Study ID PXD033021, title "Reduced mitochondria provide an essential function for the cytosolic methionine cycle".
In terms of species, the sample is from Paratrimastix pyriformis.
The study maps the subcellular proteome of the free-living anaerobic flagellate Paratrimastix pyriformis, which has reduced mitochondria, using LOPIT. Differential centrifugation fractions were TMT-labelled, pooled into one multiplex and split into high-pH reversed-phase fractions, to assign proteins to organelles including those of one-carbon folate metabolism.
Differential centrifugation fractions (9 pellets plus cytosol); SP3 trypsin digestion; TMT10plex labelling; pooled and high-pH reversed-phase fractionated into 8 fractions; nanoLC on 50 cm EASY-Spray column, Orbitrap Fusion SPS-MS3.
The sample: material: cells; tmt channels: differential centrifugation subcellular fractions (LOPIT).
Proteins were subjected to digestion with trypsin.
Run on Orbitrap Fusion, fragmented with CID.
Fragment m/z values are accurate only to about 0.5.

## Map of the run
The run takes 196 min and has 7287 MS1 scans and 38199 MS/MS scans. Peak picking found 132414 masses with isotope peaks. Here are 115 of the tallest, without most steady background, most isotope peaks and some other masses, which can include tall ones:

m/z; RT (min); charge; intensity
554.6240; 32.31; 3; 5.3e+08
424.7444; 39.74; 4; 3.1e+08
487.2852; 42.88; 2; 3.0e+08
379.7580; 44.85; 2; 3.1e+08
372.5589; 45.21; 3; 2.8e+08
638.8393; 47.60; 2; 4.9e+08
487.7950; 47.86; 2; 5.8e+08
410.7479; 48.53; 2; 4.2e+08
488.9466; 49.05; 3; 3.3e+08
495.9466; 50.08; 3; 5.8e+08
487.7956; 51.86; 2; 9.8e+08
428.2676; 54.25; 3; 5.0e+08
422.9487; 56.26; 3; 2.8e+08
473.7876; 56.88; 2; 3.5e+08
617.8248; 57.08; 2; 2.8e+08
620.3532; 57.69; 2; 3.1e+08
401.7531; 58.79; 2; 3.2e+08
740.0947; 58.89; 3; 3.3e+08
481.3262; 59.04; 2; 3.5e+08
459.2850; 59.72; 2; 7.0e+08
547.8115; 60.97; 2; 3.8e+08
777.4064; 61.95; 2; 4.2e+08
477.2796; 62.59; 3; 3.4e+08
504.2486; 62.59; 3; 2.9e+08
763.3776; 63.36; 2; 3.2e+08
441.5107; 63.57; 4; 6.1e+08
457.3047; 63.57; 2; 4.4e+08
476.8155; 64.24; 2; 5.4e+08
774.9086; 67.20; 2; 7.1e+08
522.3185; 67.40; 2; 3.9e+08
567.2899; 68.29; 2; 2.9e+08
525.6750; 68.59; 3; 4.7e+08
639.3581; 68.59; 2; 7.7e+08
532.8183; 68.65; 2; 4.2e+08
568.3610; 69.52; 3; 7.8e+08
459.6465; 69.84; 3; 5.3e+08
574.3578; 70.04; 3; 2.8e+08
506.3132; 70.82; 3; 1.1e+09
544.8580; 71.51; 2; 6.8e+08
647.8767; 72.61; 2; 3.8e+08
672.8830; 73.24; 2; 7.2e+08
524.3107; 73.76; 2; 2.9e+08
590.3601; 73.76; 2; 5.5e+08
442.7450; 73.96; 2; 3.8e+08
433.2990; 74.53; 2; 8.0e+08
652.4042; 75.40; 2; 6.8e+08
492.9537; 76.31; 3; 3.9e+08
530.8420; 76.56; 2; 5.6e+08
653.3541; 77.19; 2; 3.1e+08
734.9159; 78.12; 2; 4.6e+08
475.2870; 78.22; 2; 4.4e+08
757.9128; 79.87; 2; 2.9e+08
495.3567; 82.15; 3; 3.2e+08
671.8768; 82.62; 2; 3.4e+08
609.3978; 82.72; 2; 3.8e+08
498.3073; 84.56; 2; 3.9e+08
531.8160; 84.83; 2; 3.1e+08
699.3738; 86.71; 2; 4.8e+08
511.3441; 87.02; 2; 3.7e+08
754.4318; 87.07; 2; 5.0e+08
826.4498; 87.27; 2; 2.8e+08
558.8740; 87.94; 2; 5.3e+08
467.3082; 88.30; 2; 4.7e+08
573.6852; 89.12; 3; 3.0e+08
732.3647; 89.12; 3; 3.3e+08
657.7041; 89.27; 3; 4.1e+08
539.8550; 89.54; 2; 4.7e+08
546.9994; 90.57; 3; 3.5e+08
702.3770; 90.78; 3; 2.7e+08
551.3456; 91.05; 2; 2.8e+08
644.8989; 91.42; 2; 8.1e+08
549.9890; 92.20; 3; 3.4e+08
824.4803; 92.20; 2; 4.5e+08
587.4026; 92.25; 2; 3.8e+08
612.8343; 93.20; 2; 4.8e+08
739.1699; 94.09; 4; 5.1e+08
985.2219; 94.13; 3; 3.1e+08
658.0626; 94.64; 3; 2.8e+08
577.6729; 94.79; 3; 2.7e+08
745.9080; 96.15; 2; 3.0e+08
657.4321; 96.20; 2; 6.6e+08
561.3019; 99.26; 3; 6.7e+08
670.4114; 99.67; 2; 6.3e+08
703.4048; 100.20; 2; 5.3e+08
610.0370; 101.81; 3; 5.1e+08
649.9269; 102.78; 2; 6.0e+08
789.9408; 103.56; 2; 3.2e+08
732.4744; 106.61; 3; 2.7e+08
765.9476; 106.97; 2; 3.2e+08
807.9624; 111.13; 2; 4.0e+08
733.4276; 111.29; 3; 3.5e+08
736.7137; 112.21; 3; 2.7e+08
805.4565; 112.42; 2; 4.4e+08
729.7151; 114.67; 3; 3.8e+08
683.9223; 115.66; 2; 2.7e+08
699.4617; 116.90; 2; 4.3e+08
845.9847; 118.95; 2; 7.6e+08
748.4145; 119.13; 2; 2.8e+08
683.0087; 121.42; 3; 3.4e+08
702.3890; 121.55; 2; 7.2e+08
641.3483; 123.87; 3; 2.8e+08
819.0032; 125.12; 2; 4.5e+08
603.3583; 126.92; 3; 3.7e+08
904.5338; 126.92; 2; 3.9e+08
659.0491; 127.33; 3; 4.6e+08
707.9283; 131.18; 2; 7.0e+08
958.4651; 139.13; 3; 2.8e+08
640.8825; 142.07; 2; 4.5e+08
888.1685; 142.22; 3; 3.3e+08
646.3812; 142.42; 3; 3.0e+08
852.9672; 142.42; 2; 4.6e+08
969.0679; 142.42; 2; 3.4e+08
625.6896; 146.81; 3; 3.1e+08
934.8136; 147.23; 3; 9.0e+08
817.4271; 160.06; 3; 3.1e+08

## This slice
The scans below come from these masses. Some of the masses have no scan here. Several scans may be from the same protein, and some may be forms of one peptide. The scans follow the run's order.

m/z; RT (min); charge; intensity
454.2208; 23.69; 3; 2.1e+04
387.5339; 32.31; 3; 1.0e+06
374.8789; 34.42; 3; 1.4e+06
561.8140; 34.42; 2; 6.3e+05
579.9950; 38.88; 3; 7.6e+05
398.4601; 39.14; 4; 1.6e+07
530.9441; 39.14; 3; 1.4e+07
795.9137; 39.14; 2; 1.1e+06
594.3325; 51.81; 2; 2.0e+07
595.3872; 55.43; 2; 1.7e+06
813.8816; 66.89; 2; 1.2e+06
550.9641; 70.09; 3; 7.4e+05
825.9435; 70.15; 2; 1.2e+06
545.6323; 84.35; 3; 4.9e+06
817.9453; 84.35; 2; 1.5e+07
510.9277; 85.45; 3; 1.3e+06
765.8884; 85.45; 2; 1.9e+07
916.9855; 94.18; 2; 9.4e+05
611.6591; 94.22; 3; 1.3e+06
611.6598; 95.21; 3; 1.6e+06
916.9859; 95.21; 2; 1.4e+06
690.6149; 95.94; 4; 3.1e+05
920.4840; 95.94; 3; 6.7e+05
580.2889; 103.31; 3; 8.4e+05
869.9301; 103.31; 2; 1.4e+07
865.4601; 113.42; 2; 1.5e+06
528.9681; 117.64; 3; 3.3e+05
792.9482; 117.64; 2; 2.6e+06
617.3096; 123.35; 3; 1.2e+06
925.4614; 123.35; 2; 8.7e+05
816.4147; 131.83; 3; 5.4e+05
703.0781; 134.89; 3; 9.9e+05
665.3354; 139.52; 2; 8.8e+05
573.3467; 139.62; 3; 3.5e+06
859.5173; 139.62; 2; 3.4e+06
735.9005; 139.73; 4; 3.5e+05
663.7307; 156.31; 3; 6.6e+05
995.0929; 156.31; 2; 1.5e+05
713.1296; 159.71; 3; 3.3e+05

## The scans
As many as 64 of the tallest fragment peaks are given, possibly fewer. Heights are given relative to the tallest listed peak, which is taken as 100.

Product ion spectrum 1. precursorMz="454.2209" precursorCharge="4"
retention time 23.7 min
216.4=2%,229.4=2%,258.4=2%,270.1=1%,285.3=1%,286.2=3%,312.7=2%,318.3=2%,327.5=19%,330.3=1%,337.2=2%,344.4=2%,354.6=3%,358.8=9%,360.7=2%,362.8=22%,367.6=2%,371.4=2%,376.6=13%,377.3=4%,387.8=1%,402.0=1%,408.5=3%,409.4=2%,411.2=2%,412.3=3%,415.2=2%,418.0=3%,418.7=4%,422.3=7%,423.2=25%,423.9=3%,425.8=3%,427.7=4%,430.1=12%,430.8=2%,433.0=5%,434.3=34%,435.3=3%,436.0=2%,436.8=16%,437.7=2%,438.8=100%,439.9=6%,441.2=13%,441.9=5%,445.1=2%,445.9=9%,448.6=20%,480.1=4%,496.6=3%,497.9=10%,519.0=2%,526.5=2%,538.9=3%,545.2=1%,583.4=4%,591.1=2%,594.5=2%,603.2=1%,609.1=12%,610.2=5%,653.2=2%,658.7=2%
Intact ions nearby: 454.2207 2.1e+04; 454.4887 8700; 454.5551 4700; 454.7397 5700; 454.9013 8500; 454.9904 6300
Suggested sequence: unidentified

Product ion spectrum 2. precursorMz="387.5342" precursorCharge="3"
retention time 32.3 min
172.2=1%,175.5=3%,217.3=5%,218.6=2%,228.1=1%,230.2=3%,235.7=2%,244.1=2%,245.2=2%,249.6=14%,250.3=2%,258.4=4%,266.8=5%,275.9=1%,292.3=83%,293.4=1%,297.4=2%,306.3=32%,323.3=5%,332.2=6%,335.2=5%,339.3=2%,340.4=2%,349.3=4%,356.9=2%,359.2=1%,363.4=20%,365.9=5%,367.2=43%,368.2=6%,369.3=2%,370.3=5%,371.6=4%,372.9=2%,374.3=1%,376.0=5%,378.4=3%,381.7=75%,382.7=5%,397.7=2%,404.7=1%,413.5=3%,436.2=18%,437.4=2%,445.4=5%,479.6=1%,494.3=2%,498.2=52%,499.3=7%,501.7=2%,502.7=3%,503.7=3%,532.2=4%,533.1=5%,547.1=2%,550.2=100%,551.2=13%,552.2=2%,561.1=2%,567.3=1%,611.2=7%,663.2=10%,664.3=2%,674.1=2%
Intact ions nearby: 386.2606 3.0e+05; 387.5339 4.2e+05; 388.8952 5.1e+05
Suggested sequence: [+229.1629]-HMINTC[+57.0215]R
How sure: 99%
Assigned peaks:
b2^2+	249.6
b3^2+	306.3
y5^2+	332.2
y2	335.2
b4^2+	363.4
b1	367.2
b1 iso1	368.2
precursor-H2O^3+	381.7
y6^2+	397.7
y3	436.2
y3 iso1	437.4
b2	498.2
b2 iso1	499.3
y4	550.2
y4 iso1	551.2
b3	611.2
y5	663.2
y5 iso1	664.3

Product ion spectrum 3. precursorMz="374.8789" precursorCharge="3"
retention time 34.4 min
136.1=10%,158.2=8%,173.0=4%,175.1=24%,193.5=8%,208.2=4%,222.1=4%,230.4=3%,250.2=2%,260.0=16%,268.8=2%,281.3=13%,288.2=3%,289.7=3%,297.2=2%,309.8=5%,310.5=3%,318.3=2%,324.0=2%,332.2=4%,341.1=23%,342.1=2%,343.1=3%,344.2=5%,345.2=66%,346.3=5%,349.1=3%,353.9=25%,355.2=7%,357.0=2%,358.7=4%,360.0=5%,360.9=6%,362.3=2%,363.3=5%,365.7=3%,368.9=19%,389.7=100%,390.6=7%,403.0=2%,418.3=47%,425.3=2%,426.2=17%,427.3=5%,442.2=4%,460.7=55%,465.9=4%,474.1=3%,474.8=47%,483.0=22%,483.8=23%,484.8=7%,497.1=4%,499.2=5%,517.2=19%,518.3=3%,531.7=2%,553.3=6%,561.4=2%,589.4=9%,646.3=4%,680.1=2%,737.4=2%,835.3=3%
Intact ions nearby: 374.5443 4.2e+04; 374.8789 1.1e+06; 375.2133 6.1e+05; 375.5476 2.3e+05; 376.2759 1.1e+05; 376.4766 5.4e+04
Suggested sequence: [+229.1629]-RGYGDGLR
How sure: 99%
Assigned peaks:
Y immonium	136.1
y1-NH3	158.2
y1	175.1
y2	288.2
y6^2+	341.1
y3	345.2
b5^2+	389.7
b6^2+	418.3
b2-H2O	425.3
b2-NH3	426.2
b2-NH3 iso1	427.3
b7^2+	474.8
y5	517.2
y5 iso1	518.3
b3-NH3	589.4
y7	737.4
b6	835.3

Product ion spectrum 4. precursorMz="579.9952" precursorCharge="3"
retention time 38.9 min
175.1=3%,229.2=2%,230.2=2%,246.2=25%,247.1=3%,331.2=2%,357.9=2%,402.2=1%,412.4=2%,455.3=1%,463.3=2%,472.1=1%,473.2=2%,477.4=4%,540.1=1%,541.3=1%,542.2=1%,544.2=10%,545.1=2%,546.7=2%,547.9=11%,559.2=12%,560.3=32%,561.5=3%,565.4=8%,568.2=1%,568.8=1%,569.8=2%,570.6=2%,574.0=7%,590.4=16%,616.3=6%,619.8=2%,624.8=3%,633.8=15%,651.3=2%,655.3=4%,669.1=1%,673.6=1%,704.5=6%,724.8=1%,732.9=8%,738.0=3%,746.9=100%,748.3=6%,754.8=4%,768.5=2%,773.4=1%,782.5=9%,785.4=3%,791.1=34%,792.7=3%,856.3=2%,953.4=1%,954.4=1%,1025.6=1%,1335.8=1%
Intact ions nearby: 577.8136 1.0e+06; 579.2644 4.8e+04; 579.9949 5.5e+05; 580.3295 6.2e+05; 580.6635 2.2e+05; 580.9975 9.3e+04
Suggested sequence: unassigned

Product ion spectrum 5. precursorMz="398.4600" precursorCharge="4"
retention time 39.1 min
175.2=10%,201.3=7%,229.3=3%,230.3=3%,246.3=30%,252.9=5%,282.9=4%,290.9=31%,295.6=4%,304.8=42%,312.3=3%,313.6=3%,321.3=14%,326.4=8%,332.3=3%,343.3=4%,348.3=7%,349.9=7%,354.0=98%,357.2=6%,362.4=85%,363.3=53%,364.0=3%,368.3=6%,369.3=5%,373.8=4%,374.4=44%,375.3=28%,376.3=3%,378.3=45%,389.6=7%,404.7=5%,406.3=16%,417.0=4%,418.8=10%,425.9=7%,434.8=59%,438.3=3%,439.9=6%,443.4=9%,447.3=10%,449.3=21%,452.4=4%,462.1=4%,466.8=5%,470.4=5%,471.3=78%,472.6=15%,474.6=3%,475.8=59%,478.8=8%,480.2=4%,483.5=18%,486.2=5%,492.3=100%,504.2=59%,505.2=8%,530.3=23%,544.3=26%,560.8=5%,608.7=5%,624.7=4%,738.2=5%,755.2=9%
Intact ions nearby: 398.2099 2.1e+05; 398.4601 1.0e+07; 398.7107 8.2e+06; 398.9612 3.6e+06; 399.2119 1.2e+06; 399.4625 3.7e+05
Suggested sequence: [+229.1629]-IGAHDLGGHEEAR
How sure: 99%
Assigned peaks:
y1	175.2
y2	246.3
b4^2+	304.8
y5^2+	321.3
b1	343.3
y6^2+	349.9
b5^2+	362.4
y10^3+	374.4
y7^2+	378.3
b6^2+	418.8
y8^2+	434.8
a3	443.4
b7^2+	447.3
b3	471.3
b8^2+	475.8
y9-H2O^2+	483.5
y9^2+	492.3
y4	504.2
y4 iso1	505.2
b9^2+	544.3
y10^2+	560.8
y7	755.2

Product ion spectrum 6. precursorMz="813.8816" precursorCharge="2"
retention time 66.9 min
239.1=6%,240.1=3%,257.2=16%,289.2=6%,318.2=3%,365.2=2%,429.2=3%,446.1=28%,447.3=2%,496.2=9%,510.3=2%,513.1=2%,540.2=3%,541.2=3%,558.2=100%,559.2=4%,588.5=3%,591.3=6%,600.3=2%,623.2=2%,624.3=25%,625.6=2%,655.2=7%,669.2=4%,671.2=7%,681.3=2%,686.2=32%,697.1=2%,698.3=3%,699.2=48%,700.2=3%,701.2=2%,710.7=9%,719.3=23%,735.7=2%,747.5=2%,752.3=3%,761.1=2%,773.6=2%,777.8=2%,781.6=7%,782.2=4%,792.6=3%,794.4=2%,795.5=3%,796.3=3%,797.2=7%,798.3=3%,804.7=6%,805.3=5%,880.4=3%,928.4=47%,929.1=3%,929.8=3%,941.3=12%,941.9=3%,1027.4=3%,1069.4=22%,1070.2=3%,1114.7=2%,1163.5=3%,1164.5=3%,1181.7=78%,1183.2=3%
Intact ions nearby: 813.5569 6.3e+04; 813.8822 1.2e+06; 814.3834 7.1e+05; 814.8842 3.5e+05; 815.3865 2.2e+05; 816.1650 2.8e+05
Suggested sequence: [+42.0106]-M[+15.9949]QQPGVIEQPGDNR
How sure: 99%
Assigned peaks:
y2	289.2
b2	318.2
b3-NH3	429.2
b3	446.1
b3 iso1	447.3
y5-H2O	540.2
y5	558.2
y5 iso1	559.2
y11^2+	591.3
b5	600.3
y6-NH3	669.2
a6	671.2
b6-H2O	681.3
y6	686.2
b6	699.2
b6 iso1	700.2
y13^2+	719.3
b7-H2O	794.4
y7-H2O	797.2
y8	928.4
b8	941.3
y9	1027.4
b9	1069.4
y11-H2O	1163.5
y11	1181.7

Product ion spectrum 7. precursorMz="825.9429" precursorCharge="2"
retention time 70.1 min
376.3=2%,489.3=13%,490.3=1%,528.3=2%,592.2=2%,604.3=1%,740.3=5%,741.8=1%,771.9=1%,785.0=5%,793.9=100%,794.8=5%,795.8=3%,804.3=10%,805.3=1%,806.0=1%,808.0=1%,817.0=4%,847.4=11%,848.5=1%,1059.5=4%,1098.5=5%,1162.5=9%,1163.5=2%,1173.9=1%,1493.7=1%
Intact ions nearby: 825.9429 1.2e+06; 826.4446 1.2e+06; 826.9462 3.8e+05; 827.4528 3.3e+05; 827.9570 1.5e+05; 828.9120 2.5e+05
Suggested sequence: [+229.1629]-TM[+15.9949]NPDGSVDLK[+229.1629]
How sure: 99%
Assigned peaks:
y1	376.3
y2	489.3
y2 iso1	490.3
y3	604.3
b5	804.3
b5 iso1	805.3
precursor-H2O^2+	817.0
y6	847.4
y6 iso1	848.5
y8	1059.5
b9	1162.5
b9 iso1	1163.5

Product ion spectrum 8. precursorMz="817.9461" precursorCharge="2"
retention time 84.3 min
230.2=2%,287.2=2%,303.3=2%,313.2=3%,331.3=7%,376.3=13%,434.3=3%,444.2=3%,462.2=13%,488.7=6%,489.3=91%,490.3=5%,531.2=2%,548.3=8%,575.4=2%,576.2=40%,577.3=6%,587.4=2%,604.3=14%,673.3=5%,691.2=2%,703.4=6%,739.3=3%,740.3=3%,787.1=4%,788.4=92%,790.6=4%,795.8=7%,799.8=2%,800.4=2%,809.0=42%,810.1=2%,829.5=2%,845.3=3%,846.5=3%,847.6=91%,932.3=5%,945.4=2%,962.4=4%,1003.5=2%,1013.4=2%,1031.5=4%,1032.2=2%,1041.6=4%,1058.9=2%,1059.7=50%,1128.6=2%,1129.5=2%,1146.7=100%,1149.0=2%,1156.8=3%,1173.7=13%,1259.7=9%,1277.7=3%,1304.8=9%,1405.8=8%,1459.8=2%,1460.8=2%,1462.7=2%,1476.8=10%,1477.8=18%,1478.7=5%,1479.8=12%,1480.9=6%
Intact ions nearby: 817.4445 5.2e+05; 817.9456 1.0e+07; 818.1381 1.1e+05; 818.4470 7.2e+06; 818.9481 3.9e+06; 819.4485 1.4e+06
Against scan 7, the neutral mass is about 15.99 Da lighter. Shared peaks include scan 7's y1, y2, y3, y6 and y8. Shifted by that mass: that scan's b5 to 788.4, b9 to 1146.7.
Suggested sequence: [+229.1629]-TMNPDGSVDLK[+229.1629]
How sure: 99%
Assigned peaks:
a1	303.3
b1	331.3
y1	376.3
a2	434.3
b2-H2O	444.2
b2	462.2
y2	489.3
y2 iso1	490.3
a3	548.3
b3	576.2
b3 iso1	577.3
y3	604.3
b4	673.3
y4	703.4
b5	788.4
y5	790.6
precursor-H2O^2+	809.0
y6-H2O	829.5
b6	845.3
y6	847.6
b7	932.3
y7-NH3	945.4
y7	962.4
b8	1031.5
y8-H2O	1041.6
y8	1059.7
b9-H2O	1128.6
b9	1146.7
y9-NH3	1156.8
y9	1173.7
b10	1259.7
y10	1304.8

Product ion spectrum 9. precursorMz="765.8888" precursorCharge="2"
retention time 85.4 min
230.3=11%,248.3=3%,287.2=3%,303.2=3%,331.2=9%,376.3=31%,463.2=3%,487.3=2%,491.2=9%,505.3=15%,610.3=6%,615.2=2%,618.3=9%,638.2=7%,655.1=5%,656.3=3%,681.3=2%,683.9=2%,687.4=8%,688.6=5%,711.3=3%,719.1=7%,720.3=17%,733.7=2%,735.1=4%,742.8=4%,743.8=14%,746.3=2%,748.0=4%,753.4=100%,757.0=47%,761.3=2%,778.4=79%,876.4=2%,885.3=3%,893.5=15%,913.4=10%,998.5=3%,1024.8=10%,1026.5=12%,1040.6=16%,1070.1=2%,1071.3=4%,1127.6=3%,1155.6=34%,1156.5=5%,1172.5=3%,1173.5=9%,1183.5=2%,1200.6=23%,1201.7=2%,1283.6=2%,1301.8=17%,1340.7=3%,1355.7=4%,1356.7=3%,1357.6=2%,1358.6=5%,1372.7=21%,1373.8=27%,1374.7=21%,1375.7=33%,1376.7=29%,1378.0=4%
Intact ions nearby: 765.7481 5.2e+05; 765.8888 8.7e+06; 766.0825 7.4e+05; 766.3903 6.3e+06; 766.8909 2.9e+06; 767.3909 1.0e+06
Suggested sequence: [+229.1629]-TC[+57.0215]FDC[+57.0215]LEK[+229.1629]
How sure: 99%
Assigned peaks:
a1	303.2
b1	331.2
y1	376.3
a2	463.2
y2-H2O	487.3
b2	491.2
y2	505.3
a3	610.3
y3	618.3
b3	638.2
b4	753.4
precursor-H2O^2+	757.0
y4	778.4
y5-NH3	876.4
y5	893.5
b5	913.4
a6	998.5
b6	1026.5
y6	1040.6
a7	1127.6
b7	1155.6
b7 iso1	1156.5
y7-NH3	1183.5
y7	1200.6
y7 iso1	1201.7

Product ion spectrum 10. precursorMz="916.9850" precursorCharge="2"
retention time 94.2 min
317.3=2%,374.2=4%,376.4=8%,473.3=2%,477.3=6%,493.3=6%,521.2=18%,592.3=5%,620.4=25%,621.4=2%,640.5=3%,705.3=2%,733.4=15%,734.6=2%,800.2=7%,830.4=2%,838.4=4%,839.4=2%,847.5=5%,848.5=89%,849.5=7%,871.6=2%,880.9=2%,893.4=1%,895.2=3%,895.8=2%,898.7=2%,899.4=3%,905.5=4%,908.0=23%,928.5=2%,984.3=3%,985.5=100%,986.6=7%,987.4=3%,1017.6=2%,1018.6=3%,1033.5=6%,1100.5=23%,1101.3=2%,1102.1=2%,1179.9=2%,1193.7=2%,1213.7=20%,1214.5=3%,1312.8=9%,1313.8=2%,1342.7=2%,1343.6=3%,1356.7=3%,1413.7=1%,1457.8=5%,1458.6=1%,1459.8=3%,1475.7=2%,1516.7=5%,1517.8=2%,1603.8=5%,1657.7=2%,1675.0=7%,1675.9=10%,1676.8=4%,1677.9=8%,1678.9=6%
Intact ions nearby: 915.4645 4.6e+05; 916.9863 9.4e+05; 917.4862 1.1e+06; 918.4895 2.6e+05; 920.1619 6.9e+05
Suggested sequence: [+229.1629]-SGFVIN[+0.9840]GQC[+57.0215]YTK[+229.1629]
How sure: 99%
Assigned peaks:
b2	374.2
y1	376.4
y2	477.3
b3	521.2
a4	592.3
b4	620.4
b4 iso1	621.4
y3	640.5
b5	733.4
b6-H2O	830.4
b6	848.5
b6 iso1	849.5
b7	905.5
precursor-H2O^2+	908.0
y5	928.5
y6	985.5
y6 iso1	986.6
b8	1033.5
y7	1100.5
y7 iso1	1101.3
b9	1193.7
y8	1213.7
y8 iso1	1214.5
y9	1312.8
y9 iso1	1313.8
b10	1356.7
b11	1457.8
b11 iso1	1458.6
y10	1459.8
y11	1516.7
y11 iso1	1517.8

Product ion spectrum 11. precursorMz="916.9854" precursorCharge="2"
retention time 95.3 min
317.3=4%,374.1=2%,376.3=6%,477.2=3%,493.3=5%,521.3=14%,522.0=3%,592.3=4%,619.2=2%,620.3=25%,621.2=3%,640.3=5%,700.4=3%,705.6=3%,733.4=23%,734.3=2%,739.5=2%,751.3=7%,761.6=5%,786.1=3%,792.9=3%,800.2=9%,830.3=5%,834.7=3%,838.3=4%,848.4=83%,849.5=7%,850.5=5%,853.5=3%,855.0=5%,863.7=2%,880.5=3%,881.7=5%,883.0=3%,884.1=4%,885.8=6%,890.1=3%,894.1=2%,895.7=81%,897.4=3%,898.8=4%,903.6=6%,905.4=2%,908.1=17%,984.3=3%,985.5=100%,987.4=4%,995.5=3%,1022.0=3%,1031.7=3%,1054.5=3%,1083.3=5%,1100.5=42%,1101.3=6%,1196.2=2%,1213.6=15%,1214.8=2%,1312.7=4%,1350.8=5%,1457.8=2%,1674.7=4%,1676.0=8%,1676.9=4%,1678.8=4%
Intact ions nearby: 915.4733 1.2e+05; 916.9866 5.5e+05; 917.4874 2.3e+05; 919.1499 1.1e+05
Same precursor as scan 10. The peaks in common include scan 10's b11, y1, y2, y3, y6, y7, y8 and y9.
Suggested sequence: [+229.1629]-SGFVIN[+0.9840]GQC[+57.0215]YTK[+229.1629]
How sure: 99%
Assigned peaks:
b2	374.1
y1	376.3
y2	477.2
b3	521.3
a4	592.3
b4	620.3
b4 iso1	621.2
y3	640.3
b5	733.4
b5 iso1	734.3
y4	800.2
b6	848.4
b6 iso1	849.5
b7	905.4
precursor-H2O^2+	908.1
y6	985.5
y7	1100.5
y8	1213.6
y9	1312.7
b11	1457.8

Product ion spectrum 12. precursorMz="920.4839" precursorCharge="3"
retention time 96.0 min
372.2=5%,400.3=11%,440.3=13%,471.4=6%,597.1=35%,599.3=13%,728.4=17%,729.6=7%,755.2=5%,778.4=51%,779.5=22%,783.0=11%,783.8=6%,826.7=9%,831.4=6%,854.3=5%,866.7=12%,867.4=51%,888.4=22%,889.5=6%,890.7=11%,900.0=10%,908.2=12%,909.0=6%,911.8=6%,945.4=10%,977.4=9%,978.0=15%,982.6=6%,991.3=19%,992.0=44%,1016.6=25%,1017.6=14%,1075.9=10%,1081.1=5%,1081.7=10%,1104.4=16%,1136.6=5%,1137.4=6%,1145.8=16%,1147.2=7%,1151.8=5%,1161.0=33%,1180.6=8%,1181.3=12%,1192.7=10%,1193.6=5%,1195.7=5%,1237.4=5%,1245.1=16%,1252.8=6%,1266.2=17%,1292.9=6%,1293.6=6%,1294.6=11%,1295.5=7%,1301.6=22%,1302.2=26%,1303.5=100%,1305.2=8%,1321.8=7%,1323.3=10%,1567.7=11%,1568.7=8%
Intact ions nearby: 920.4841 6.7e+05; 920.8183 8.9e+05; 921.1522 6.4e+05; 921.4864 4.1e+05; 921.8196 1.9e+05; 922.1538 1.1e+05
Suggested sequence: [+229.1629]-GLAQEGC[+57.0215]YSGWEGK[+229.1629]PAGLPAPR
How sure: 99%
Assigned peaks:
a2	372.2
b2	400.3
y4	440.3
b3	471.4
y10^2+	597.1
b4	599.3
b5	728.4
y8	778.4
y8 iso1	779.5
y13^2+	783.0
y14^2+	826.7
y15^2+	908.2
b7	945.4
b14-H2O^2+	982.6
b14^2+	991.3
y17^2+	1016.6
b16^2+	1075.9
y18^2+	1081.1
b17^2+	1104.4
b18^2+	1161.0
y20^2+	1180.6
y10	1192.7
y10 iso1	1193.6
b9	1195.7
y21^2+	1237.4
b20^2+	1245.1
b21^2+	1293.6
y11	1321.8
b12	1567.7
b12 iso1	1568.7

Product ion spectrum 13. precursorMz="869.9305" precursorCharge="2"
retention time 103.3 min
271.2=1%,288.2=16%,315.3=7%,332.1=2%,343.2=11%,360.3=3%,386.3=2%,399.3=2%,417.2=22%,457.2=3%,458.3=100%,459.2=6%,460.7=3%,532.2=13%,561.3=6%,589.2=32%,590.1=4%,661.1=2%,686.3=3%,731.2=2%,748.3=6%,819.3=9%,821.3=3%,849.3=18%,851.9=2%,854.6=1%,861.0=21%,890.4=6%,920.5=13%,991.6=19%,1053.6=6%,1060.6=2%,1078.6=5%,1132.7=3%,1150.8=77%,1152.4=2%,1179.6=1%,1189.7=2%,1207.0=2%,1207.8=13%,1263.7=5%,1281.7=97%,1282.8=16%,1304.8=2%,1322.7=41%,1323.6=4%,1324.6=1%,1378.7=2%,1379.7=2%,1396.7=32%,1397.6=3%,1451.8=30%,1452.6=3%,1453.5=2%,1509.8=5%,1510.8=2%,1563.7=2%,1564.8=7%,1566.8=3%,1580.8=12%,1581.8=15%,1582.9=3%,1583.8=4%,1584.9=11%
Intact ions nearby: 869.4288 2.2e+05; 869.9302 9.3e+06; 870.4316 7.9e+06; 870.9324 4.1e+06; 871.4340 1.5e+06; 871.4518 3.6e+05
Suggested sequence: [+229.1629]-IDMPYAASEDELR
How sure: 99%
Assigned peaks:
y2	288.2
a1	315.3
b1	343.2
y3-H2O	399.3
y3	417.2
b2	458.3
b2 iso1	459.2
y4	532.2
a3	561.3
b3	589.2
b3 iso1	590.1
y5	661.1
b4	686.3
y6	748.3
y7	819.3
a5	821.3
b5	849.3
precursor-H2O^2+	861.0
y8	890.4
b6	920.5
b7	991.6
y9	1053.6
b8-H2O	1060.6
b8	1078.6
y10-H2O	1132.7
y10	1150.8
b9-H2O	1189.7
b9	1207.8
y11-H2O	1263.7
y11	1281.7
y11 iso1	1282.8
b10	1322.7
b10 iso1	1323.6
y12-H2O	1378.7
y12	1396.7
y12 iso1	1397.6
b11	1451.8
b11 iso1	1452.6
b12	1564.8

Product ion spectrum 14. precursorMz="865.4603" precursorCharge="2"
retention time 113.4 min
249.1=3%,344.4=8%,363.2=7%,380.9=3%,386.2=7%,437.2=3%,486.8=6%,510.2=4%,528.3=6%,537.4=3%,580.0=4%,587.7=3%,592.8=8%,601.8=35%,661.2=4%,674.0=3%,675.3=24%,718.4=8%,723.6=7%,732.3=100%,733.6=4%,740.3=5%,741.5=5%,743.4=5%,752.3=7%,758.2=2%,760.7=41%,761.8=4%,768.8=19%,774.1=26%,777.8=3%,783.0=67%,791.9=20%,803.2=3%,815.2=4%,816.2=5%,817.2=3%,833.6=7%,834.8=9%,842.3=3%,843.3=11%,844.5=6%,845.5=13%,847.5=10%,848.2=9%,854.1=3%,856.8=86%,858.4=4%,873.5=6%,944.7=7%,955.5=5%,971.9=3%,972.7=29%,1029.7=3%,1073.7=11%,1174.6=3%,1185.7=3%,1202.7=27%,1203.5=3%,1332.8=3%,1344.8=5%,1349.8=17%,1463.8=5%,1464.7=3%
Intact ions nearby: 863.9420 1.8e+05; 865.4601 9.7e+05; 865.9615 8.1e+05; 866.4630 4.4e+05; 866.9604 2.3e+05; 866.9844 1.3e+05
Suggested sequence: [+229.1629]-RPNYIVTEFNTF
How sure: 99%
Assigned peaks:
y2-H2O	249.1
y3-H2O	363.2
y4	528.3
b8^2+	601.8
b10^2+	732.3
y6-H2O	740.3
b4-NH3	743.4
b4	760.7
b4 iso1	761.8
b11-H2O^2+	774.1
b11^2+	783.0
a5	845.5
precursor-H2O^2+	856.8
b5	873.5
a6	944.7
b6-NH3	955.5
b6	972.7
b7	1073.7
b8-NH3	1185.7
b8	1202.7
b9-NH3	1332.8
y11	1344.8
b9	1349.8
b10	1463.8
b10 iso1	1464.7

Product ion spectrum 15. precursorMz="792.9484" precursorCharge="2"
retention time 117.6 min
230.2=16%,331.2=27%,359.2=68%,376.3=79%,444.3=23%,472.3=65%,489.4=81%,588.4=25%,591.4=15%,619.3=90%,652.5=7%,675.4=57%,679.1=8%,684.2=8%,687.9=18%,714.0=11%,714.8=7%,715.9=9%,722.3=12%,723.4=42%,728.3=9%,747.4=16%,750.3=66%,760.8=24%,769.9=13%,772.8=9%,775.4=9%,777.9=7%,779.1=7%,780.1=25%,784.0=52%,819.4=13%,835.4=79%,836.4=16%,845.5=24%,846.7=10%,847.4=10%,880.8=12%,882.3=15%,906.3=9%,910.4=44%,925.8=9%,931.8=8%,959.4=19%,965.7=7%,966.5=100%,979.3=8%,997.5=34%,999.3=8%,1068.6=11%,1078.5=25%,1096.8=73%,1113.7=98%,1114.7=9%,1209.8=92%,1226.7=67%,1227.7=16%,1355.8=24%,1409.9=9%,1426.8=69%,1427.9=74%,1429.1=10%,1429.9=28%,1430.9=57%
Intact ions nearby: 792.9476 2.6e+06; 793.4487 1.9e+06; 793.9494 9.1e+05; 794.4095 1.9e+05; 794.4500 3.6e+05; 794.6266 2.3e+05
Suggested sequence: [+229.1629]-ELFMC[+57.0215]SVIK[+229.1629]
How sure: 99%
Assigned peaks:
a1	331.2
b1	359.2
y1	376.3
a2	444.3
b2	472.3
y2	489.4
y3	588.4
a3	591.4
b3	619.3
y4	675.4
b4	750.3
precursor-H2O^2+	784.0
y5	835.4
y5 iso1	836.4
b5	910.4
y6	966.5
b6-H2O	979.3
b6	997.5
b7-H2O	1078.5
y7	1113.7
y7 iso1	1114.7
y8	1226.7
y8 iso1	1227.7

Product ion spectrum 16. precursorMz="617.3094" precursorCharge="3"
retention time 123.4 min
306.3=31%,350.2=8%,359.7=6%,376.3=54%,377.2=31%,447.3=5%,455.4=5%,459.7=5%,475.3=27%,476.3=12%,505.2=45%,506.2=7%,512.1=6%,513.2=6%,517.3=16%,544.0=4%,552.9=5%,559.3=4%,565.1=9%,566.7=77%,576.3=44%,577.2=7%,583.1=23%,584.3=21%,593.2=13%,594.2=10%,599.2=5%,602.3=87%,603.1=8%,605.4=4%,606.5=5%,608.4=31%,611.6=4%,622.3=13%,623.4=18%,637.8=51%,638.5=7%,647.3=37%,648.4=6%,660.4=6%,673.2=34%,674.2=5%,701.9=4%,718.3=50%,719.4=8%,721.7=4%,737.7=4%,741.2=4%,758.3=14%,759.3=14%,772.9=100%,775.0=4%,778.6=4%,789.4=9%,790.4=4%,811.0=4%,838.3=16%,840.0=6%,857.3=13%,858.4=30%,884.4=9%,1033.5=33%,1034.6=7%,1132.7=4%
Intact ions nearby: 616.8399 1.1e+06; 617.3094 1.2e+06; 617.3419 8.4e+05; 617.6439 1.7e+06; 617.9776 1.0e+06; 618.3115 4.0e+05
Suggested sequence: [+229.1629]-MNEENGGGGGAAAEK[+229.1629]
How sure: 99%
Assigned peaks:
y5^2+	359.7
y1	376.3
b2	475.3
y2	505.2
y2 iso1	506.2
b10^2+	566.7
y3	576.3
y3 iso1	577.2
b11-H2O^2+	593.2
b11^2+	602.3
b12^2+	637.8
y4	647.3
y4 iso1	648.4
b13^2+	673.2
y5	718.3
y5 iso1	719.4
b14^2+	737.7
y6-NH3	758.3

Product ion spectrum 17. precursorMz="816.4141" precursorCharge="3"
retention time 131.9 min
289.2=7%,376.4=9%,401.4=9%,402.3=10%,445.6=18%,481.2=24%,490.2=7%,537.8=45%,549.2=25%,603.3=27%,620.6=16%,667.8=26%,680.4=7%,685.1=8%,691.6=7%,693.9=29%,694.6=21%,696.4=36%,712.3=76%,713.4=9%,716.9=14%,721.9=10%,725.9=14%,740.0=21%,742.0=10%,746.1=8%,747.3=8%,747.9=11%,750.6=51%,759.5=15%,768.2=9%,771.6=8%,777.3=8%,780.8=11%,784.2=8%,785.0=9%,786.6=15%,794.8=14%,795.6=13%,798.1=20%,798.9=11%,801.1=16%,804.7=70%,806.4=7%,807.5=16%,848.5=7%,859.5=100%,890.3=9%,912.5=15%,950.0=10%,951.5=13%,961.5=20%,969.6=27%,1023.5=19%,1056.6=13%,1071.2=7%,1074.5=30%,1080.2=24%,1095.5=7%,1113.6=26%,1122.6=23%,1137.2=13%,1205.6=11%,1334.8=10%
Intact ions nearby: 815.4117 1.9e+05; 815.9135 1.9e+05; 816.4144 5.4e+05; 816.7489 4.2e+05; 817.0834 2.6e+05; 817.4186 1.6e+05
Suggested sequence: [+229.1629]-FLGNSAAALMEGSGTVYM[+15.9949]INR
How sure: 99%
Assigned peaks:
y2	289.2
y3	402.3
b2	490.2
b9^2+	537.8
y4	549.2
b10^2+	603.3
b11^2+	667.8
b12^2+	696.4
y5	712.3
y5 iso1	713.4
b13^2+	740.0
b14-H2O^2+	759.5
b14^2+	768.2
b16-H2O^2+	859.5
y7	912.5
b17^2+	950.0
b8	961.5
y8	969.6
b18^2+	1023.5
b9-H2O or y9	1056.6
b19-H2O^2+	1071.2
b9	1074.5
b19^2+	1080.2
y10-H2O	1095.5
y10	1113.6
b20^2+	1137.2
b10	1205.6
b11	1334.8

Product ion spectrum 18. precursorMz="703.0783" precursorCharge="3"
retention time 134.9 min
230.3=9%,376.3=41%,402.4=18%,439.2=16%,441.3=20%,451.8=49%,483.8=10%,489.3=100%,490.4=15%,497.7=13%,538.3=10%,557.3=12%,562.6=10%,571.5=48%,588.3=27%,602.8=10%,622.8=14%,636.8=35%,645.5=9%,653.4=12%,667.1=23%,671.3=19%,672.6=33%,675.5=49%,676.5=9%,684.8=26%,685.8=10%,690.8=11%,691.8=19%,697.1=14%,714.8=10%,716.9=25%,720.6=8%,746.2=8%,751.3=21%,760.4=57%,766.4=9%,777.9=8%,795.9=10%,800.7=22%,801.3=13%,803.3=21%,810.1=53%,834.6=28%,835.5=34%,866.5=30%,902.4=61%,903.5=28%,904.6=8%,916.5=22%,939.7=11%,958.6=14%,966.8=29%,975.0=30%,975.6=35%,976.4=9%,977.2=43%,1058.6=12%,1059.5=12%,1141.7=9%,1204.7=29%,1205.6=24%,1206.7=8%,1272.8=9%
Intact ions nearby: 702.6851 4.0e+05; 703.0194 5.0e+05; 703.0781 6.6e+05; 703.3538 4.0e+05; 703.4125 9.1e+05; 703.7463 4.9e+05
Compared with scan 15, this peptide measures about 522.33 Da heavier. The peaks in common include that scan's y1, y2, y3, y4 and y5. Shifted by that mass: scan 15's b3 to 1141.7 (b8 here), b4 to 1272.8 (b9 here).
Suggested sequence: [+229.1629]-GVRPLELFMC[+57.0215]SVIK[+229.1629]
How sure: 99%
Assigned peaks:
y1	376.3
b6^2+	441.3
y6^2+	483.8
y2	489.3
y2 iso1	490.4
y7^2+	557.3
b8-H2O^2+	562.6
b8^2+	571.5
y3	588.3
b9^2+	636.8
y4	675.5
y4 iso1	676.5
precursor-H2O^3+	697.1
b10^2+	716.9
b11^2+	760.4
b12^2+	810.1
y5	835.5
b13^2+	866.5
b8	1141.7
b9	1272.8

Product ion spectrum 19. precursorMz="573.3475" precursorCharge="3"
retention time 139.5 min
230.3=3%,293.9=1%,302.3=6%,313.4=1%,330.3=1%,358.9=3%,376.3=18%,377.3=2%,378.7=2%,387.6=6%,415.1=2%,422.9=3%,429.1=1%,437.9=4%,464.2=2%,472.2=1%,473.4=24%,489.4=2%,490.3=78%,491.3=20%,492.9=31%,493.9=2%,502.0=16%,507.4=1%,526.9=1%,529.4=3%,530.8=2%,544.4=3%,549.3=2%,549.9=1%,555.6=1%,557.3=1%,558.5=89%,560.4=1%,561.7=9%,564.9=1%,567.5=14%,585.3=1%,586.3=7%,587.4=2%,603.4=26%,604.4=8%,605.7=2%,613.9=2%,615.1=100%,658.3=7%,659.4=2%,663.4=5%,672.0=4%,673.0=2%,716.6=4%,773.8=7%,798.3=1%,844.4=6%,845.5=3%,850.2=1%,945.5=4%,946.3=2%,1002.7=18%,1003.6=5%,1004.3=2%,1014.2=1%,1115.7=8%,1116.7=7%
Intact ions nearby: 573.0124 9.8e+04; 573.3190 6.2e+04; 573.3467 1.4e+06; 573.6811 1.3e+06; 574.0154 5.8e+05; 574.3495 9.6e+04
Suggested sequence: [+229.1629]-SVLEWTGLLNK[+229.1629]
How sure: 99%
Assigned peaks:
y3^2+	302.3
y4^2+	358.9
y1	376.3
y1 iso1	377.3
y5^2+	387.6
b5^2+	422.9
y6^2+	437.9
b6-H2O^2+	464.2
b6^2+ or y2-NH3	473.4
y2	490.3
y2 iso1	491.3
b7-H2O^2+	492.9
b7^2+	502.0
b3	529.4
b8^2+	558.5
precursor-H2O^3+	567.5
y3	603.4
y3 iso1	604.4
b9^2+	615.1
b4	658.3
b4 iso1	659.4
b10^2+	672.0
y4	716.6
b5	844.4
b5 iso1	845.5
b6	945.5
b6 iso1	946.3
b7	1002.7
b7 iso1	1003.6
b8	1115.7
b8 iso1	1116.7

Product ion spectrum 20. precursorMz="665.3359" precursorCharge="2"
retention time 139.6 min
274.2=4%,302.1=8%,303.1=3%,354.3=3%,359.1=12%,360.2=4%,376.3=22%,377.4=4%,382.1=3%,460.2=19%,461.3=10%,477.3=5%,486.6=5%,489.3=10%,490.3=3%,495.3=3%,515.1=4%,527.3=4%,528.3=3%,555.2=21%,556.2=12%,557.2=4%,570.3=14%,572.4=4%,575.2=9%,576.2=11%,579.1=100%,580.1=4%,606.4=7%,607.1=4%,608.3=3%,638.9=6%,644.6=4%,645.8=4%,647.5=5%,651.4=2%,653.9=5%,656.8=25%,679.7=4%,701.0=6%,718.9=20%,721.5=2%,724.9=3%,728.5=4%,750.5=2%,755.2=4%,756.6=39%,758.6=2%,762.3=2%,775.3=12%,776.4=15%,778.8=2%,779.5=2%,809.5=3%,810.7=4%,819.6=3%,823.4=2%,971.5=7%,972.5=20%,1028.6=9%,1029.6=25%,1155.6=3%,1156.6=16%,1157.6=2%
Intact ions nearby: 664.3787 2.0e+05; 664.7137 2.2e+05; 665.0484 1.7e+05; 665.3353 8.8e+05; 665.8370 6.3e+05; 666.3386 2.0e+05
Suggested sequence: unidentified

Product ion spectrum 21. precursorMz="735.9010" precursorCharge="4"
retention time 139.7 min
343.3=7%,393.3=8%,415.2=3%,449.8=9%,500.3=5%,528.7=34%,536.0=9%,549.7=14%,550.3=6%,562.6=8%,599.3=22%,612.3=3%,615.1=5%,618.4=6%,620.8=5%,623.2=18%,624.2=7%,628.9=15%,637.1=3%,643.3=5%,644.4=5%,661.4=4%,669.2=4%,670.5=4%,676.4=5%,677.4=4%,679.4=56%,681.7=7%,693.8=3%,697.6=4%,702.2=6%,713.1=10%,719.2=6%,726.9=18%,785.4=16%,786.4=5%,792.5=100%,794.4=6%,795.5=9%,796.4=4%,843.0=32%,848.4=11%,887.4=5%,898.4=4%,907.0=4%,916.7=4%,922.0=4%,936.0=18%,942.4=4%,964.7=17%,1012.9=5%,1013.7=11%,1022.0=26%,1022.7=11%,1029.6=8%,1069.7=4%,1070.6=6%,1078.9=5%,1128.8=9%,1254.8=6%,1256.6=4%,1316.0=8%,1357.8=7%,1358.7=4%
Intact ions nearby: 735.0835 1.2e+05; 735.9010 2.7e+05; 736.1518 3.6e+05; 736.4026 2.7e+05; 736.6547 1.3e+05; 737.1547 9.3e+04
Suggested sequence: [+229.1629]-AAQVWLN[+0.9840]GWTPQIFPK[+229.1629]PEAGDR
How sure: 98%
Assigned peaks:
b6^2+	449.8
b3	500.3
y12^3+	528.7
b8^2+	536.0
y8^2+	549.7
y13^3+	562.6
b4	599.3
y9^2+	623.2
b9^2+	628.9
y6	644.4
b10^2+	679.4
b5	785.4
b5 iso1	786.4
y12^2+	792.5
y13^2+	843.0
b13^2+	848.4
b6	898.4
b14^2+	922.0
y14^2+	936.0
y15^2+	964.7
y16^2+	1022.0
b8	1070.6
b9	1256.6
b10	1357.8

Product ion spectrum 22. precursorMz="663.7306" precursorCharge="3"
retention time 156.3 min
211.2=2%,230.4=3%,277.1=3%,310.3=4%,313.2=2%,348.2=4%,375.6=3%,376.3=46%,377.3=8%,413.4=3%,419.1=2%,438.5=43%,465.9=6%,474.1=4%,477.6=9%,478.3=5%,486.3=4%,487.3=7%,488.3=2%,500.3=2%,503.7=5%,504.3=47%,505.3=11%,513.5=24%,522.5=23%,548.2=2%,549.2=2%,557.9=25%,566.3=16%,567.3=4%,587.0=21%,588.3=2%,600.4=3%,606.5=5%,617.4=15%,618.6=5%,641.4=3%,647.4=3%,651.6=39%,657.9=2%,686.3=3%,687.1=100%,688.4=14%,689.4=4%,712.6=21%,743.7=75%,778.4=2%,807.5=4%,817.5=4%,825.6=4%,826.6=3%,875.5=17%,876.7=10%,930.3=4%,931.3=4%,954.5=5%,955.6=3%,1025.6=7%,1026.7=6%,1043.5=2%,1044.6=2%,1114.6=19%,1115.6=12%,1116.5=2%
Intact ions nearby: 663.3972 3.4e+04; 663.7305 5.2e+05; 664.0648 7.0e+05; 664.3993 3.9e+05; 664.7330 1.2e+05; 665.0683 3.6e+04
Suggested sequence: [+229.1629]-QLGLALEAFEALQK[+229.1629]
How sure: 99%
Assigned peaks:
y1	376.3
y1 iso1	377.3
b7^2+	477.6
y2-H2O	486.3
y2-NH3	487.3
y2-NH3 iso1	488.3
y2	504.3
y2 iso1	505.3
b8^2+	513.5
b9^2+	587.0
y3-NH3	600.4
y3	617.4
y3 iso1	618.6
b4	641.4
b10^2+	651.6
b11^2+	687.1
y4	688.4
y4 iso1	689.4
b5	712.6
b12^2+	743.7
y5	817.5
b6	825.6
b7	954.5
b7 iso1	955.6
b8	1025.6
b8 iso1	1026.7

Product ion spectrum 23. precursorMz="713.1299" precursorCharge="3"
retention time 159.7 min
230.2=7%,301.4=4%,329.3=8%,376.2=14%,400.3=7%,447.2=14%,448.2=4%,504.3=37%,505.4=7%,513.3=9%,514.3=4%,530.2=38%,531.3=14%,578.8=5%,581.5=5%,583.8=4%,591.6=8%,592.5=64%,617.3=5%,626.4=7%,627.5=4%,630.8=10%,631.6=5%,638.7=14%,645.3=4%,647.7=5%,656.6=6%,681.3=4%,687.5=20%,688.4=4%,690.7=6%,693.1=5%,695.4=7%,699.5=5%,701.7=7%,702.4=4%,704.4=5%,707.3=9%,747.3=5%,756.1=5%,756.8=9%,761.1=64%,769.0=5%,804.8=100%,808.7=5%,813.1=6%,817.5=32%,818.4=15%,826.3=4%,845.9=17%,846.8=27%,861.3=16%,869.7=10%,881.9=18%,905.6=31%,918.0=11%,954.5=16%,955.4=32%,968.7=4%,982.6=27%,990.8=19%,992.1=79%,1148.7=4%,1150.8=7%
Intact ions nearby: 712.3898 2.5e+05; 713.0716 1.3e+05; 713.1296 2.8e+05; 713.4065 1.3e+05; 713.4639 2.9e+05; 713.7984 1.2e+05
Suggested sequence: [+229.1629]-VALLSLK[+229.1629]PVLDLIER
How sure: 99%
Assigned peaks:
a1	301.4
b1	329.3
b3	513.3
b3 iso1	514.3
y4	530.2
y4 iso1	531.3
b7^2+	592.5
b4	626.4
b4 iso1	627.5
y5	645.3
y9^2+	656.6
b9^2+	690.7
precursor-H2O^3+	707.3
y11^2+	756.8
b11^2+	804.8
y12^2+	813.1
b12^2+	861.3
y13^2+	869.7
b13^2+	918.0
y8	954.5
b14^2+	982.6

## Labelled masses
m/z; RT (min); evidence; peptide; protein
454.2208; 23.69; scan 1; no label; -
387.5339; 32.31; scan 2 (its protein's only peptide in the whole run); [+229.1629]-HMINTC[+57.0215]R; Alpha amylase domain protein (A0ABQ8UBC4) (rests on one peptide)
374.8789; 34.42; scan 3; [+229.1629]-RGYGDGLR; GTP-binding protein SAR1B (A0ABQ8ULI3)
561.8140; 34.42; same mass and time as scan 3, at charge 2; [+229.1629]-RGYGDGLR; GTP-binding protein SAR1B (A0ABQ8ULI3)
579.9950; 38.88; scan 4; no label; -
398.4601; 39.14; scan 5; [+229.1629]-IGAHDLGGHEEAR; GTP-binding protein SAR1B (A0ABQ8ULI3)
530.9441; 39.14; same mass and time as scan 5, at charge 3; [+229.1629]-IGAHDLGGHEEAR; GTP-binding protein SAR1B (A0ABQ8ULI3)
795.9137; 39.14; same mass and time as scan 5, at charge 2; [+229.1629]-IGAHDLGGHEEAR; GTP-binding protein SAR1B (A0ABQ8ULI3)
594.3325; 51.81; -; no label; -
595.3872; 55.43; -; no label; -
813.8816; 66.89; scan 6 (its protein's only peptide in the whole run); [+42.0106]-M[+15.9949]QQPGVIEQPGDNR; Uncharacterized protein (A0ABQ8UGQ5) (rests on one peptide)
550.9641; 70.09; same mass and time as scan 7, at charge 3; [+229.1629]-TM[+15.9949]NPDGSVDLK[+229.1629]; Oxysterol-binding protein-related protein 8 (A0ABQ8UJ28)
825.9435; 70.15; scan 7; [+229.1629]-TM[+15.9949]NPDGSVDLK[+229.1629]; Oxysterol-binding protein-related protein 8 (A0ABQ8UJ28)
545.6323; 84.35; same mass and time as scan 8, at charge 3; [+229.1629]-TMNPDGSVDLK[+229.1629]; Oxysterol-binding protein-related protein 8 (A0ABQ8UJ28)
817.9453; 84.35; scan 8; [+229.1629]-TMNPDGSVDLK[+229.1629]; Oxysterol-binding protein-related protein 8 (A0ABQ8UJ28)
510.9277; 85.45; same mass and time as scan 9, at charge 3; [+229.1629]-TC[+57.0215]FDC[+57.0215]LEK[+229.1629]; Arf GTPase activating protein (A0ABQ8UPZ7)
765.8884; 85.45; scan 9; [+229.1629]-TC[+57.0215]FDC[+57.0215]LEK[+229.1629]; Arf GTPase activating protein (A0ABQ8UPZ7)
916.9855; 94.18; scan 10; [+229.1629]-SGFVIN[+0.9840]GQC[+57.0215]YTK[+229.1629]; Oxysterol-binding protein-related protein 8 (A0ABQ8UJ28)
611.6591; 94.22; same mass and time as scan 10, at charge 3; [+229.1629]-SGFVIN[+0.9840]GQC[+57.0215]YTK[+229.1629]; Oxysterol-binding protein-related protein 8 (A0ABQ8UJ28)
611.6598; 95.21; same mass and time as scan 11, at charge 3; [+229.1629]-SGFVIN[+0.9840]GQC[+57.0215]YTK[+229.1629]; Oxysterol-binding protein-related protein 8 (A0ABQ8UJ28)
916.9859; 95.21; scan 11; [+229.1629]-SGFVIN[+0.9840]GQC[+57.0215]YTK[+229.1629]; Oxysterol-binding protein-related protein 8 (A0ABQ8UJ28)
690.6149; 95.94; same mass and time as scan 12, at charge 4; [+229.1629]-GLAQEGC[+57.0215]YSGWEGK[+229.1629]PAGLPAPR; Pentatricopeptide repeat domain-containing protein 1 (A0ABQ8UNC0)
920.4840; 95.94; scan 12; [+229.1629]-GLAQEGC[+57.0215]YSGWEGK[+229.1629]PAGLPAPR; Pentatricopeptide repeat domain-containing protein 1 (A0ABQ8UNC0)
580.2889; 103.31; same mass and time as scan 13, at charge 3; [+229.1629]-IDMPYAASEDELR; GTP-binding protein SAR1B (A0ABQ8ULI3)
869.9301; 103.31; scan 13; [+229.1629]-IDMPYAASEDELR; GTP-binding protein SAR1B (A0ABQ8ULI3)
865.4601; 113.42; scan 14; [+229.1629]-RPNYIVTEFNTF; Arf GTPase activating protein (A0ABQ8UPZ7)
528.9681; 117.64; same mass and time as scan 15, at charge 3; [+229.1629]-ELFMC[+57.0215]SVIK[+229.1629]; GTP-binding protein SAR1B (A0ABQ8ULI3)
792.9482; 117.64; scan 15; [+229.1629]-ELFMC[+57.0215]SVIK[+229.1629]; GTP-binding protein SAR1B (A0ABQ8ULI3)
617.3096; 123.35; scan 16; [+229.1629]-MNEENGGGGGAAAEK[+229.1629]; Cytoplasmic dynein 2 heavy chain 1 (A0ABQ8UDJ7)
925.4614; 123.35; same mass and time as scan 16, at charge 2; [+229.1629]-MNEENGGGGGAAAEK[+229.1629]; Cytoplasmic dynein 2 heavy chain 1 (A0ABQ8UDJ7)
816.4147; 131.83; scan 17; [+229.1629]-FLGNSAAALMEGSGTVYM[+15.9949]INR; Oxysterol-binding protein-related protein 8 (A0ABQ8UJ28)
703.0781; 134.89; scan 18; [+229.1629]-GVRPLELFMC[+57.0215]SVIK[+229.1629]; GTP-binding protein SAR1B (A0ABQ8ULI3)
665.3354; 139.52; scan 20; no label; -
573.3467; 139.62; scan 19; [+229.1629]-SVLEWTGLLNK[+229.1629]; GTP-binding protein SAR1B (A0ABQ8ULI3)
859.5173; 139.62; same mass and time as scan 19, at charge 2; [+229.1629]-SVLEWTGLLNK[+229.1629]; GTP-binding protein SAR1B (A0ABQ8ULI3)
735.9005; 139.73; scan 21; [+229.1629]-AAQVWLN[+0.9840]GWTPQIFPK[+229.1629]PEAGDR; Arf GTPase activating protein (A0ABQ8UPZ7)
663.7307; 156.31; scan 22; [+229.1629]-QLGLALEAFEALQK[+229.1629]; Pentatricopeptide repeat domain-containing protein 1 (A0ABQ8UNC0)
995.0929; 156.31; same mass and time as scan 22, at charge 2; [+229.1629]-QLGLALEAFEALQK[+229.1629]; Pentatricopeptide repeat domain-containing protein 1 (A0ABQ8UNC0)
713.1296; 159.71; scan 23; [+229.1629]-VALLSLK[+229.1629]PVLDLIER; Cytoplasmic dynein 2 heavy chain 1 (A0ABQ8UDJ7)

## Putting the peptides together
- Scans 3, 5, 13, 15, 18 and 19: 6 peptides of GTP-binding protein SAR1B (PAPYR_4898, A0ABQ8ULI3). These scans cover residues 9-19, 89-101, 154-166, 185-198 and 200-207 of its 213 residues.
- Scans 7, 8, 10, 11 and 17: 3 peptides of Oxysterol-binding protein-related protein 8 (PAPYR_5827, A0ABQ8UJ28). These scans cover residues 196-207, 210-230 and 324-334 of its 513 residues.
- Scans 9, 14 and 21: 3 peptides of Arf GTPase activating protein (PAPYR_2276, A0ABQ8UPZ7). These scans cover residues 31-50 and 90-111 of its 457 residues.
- Scans 12 and 22: 2 peptides of Pentatricopeptide repeat domain-containing protein 1 (PAPYR_2893, A0ABQ8UNC0). These scans cover residues 54-67 and 127-148 of its 391 residues.
- Scans 16 and 23: 2 peptides of Cytoplasmic dynein 2 heavy chain 1 (PAPYR_7168, A0ABQ8UDJ7). These scans cover residues 172-186 and 979-993 of its 1540 residues.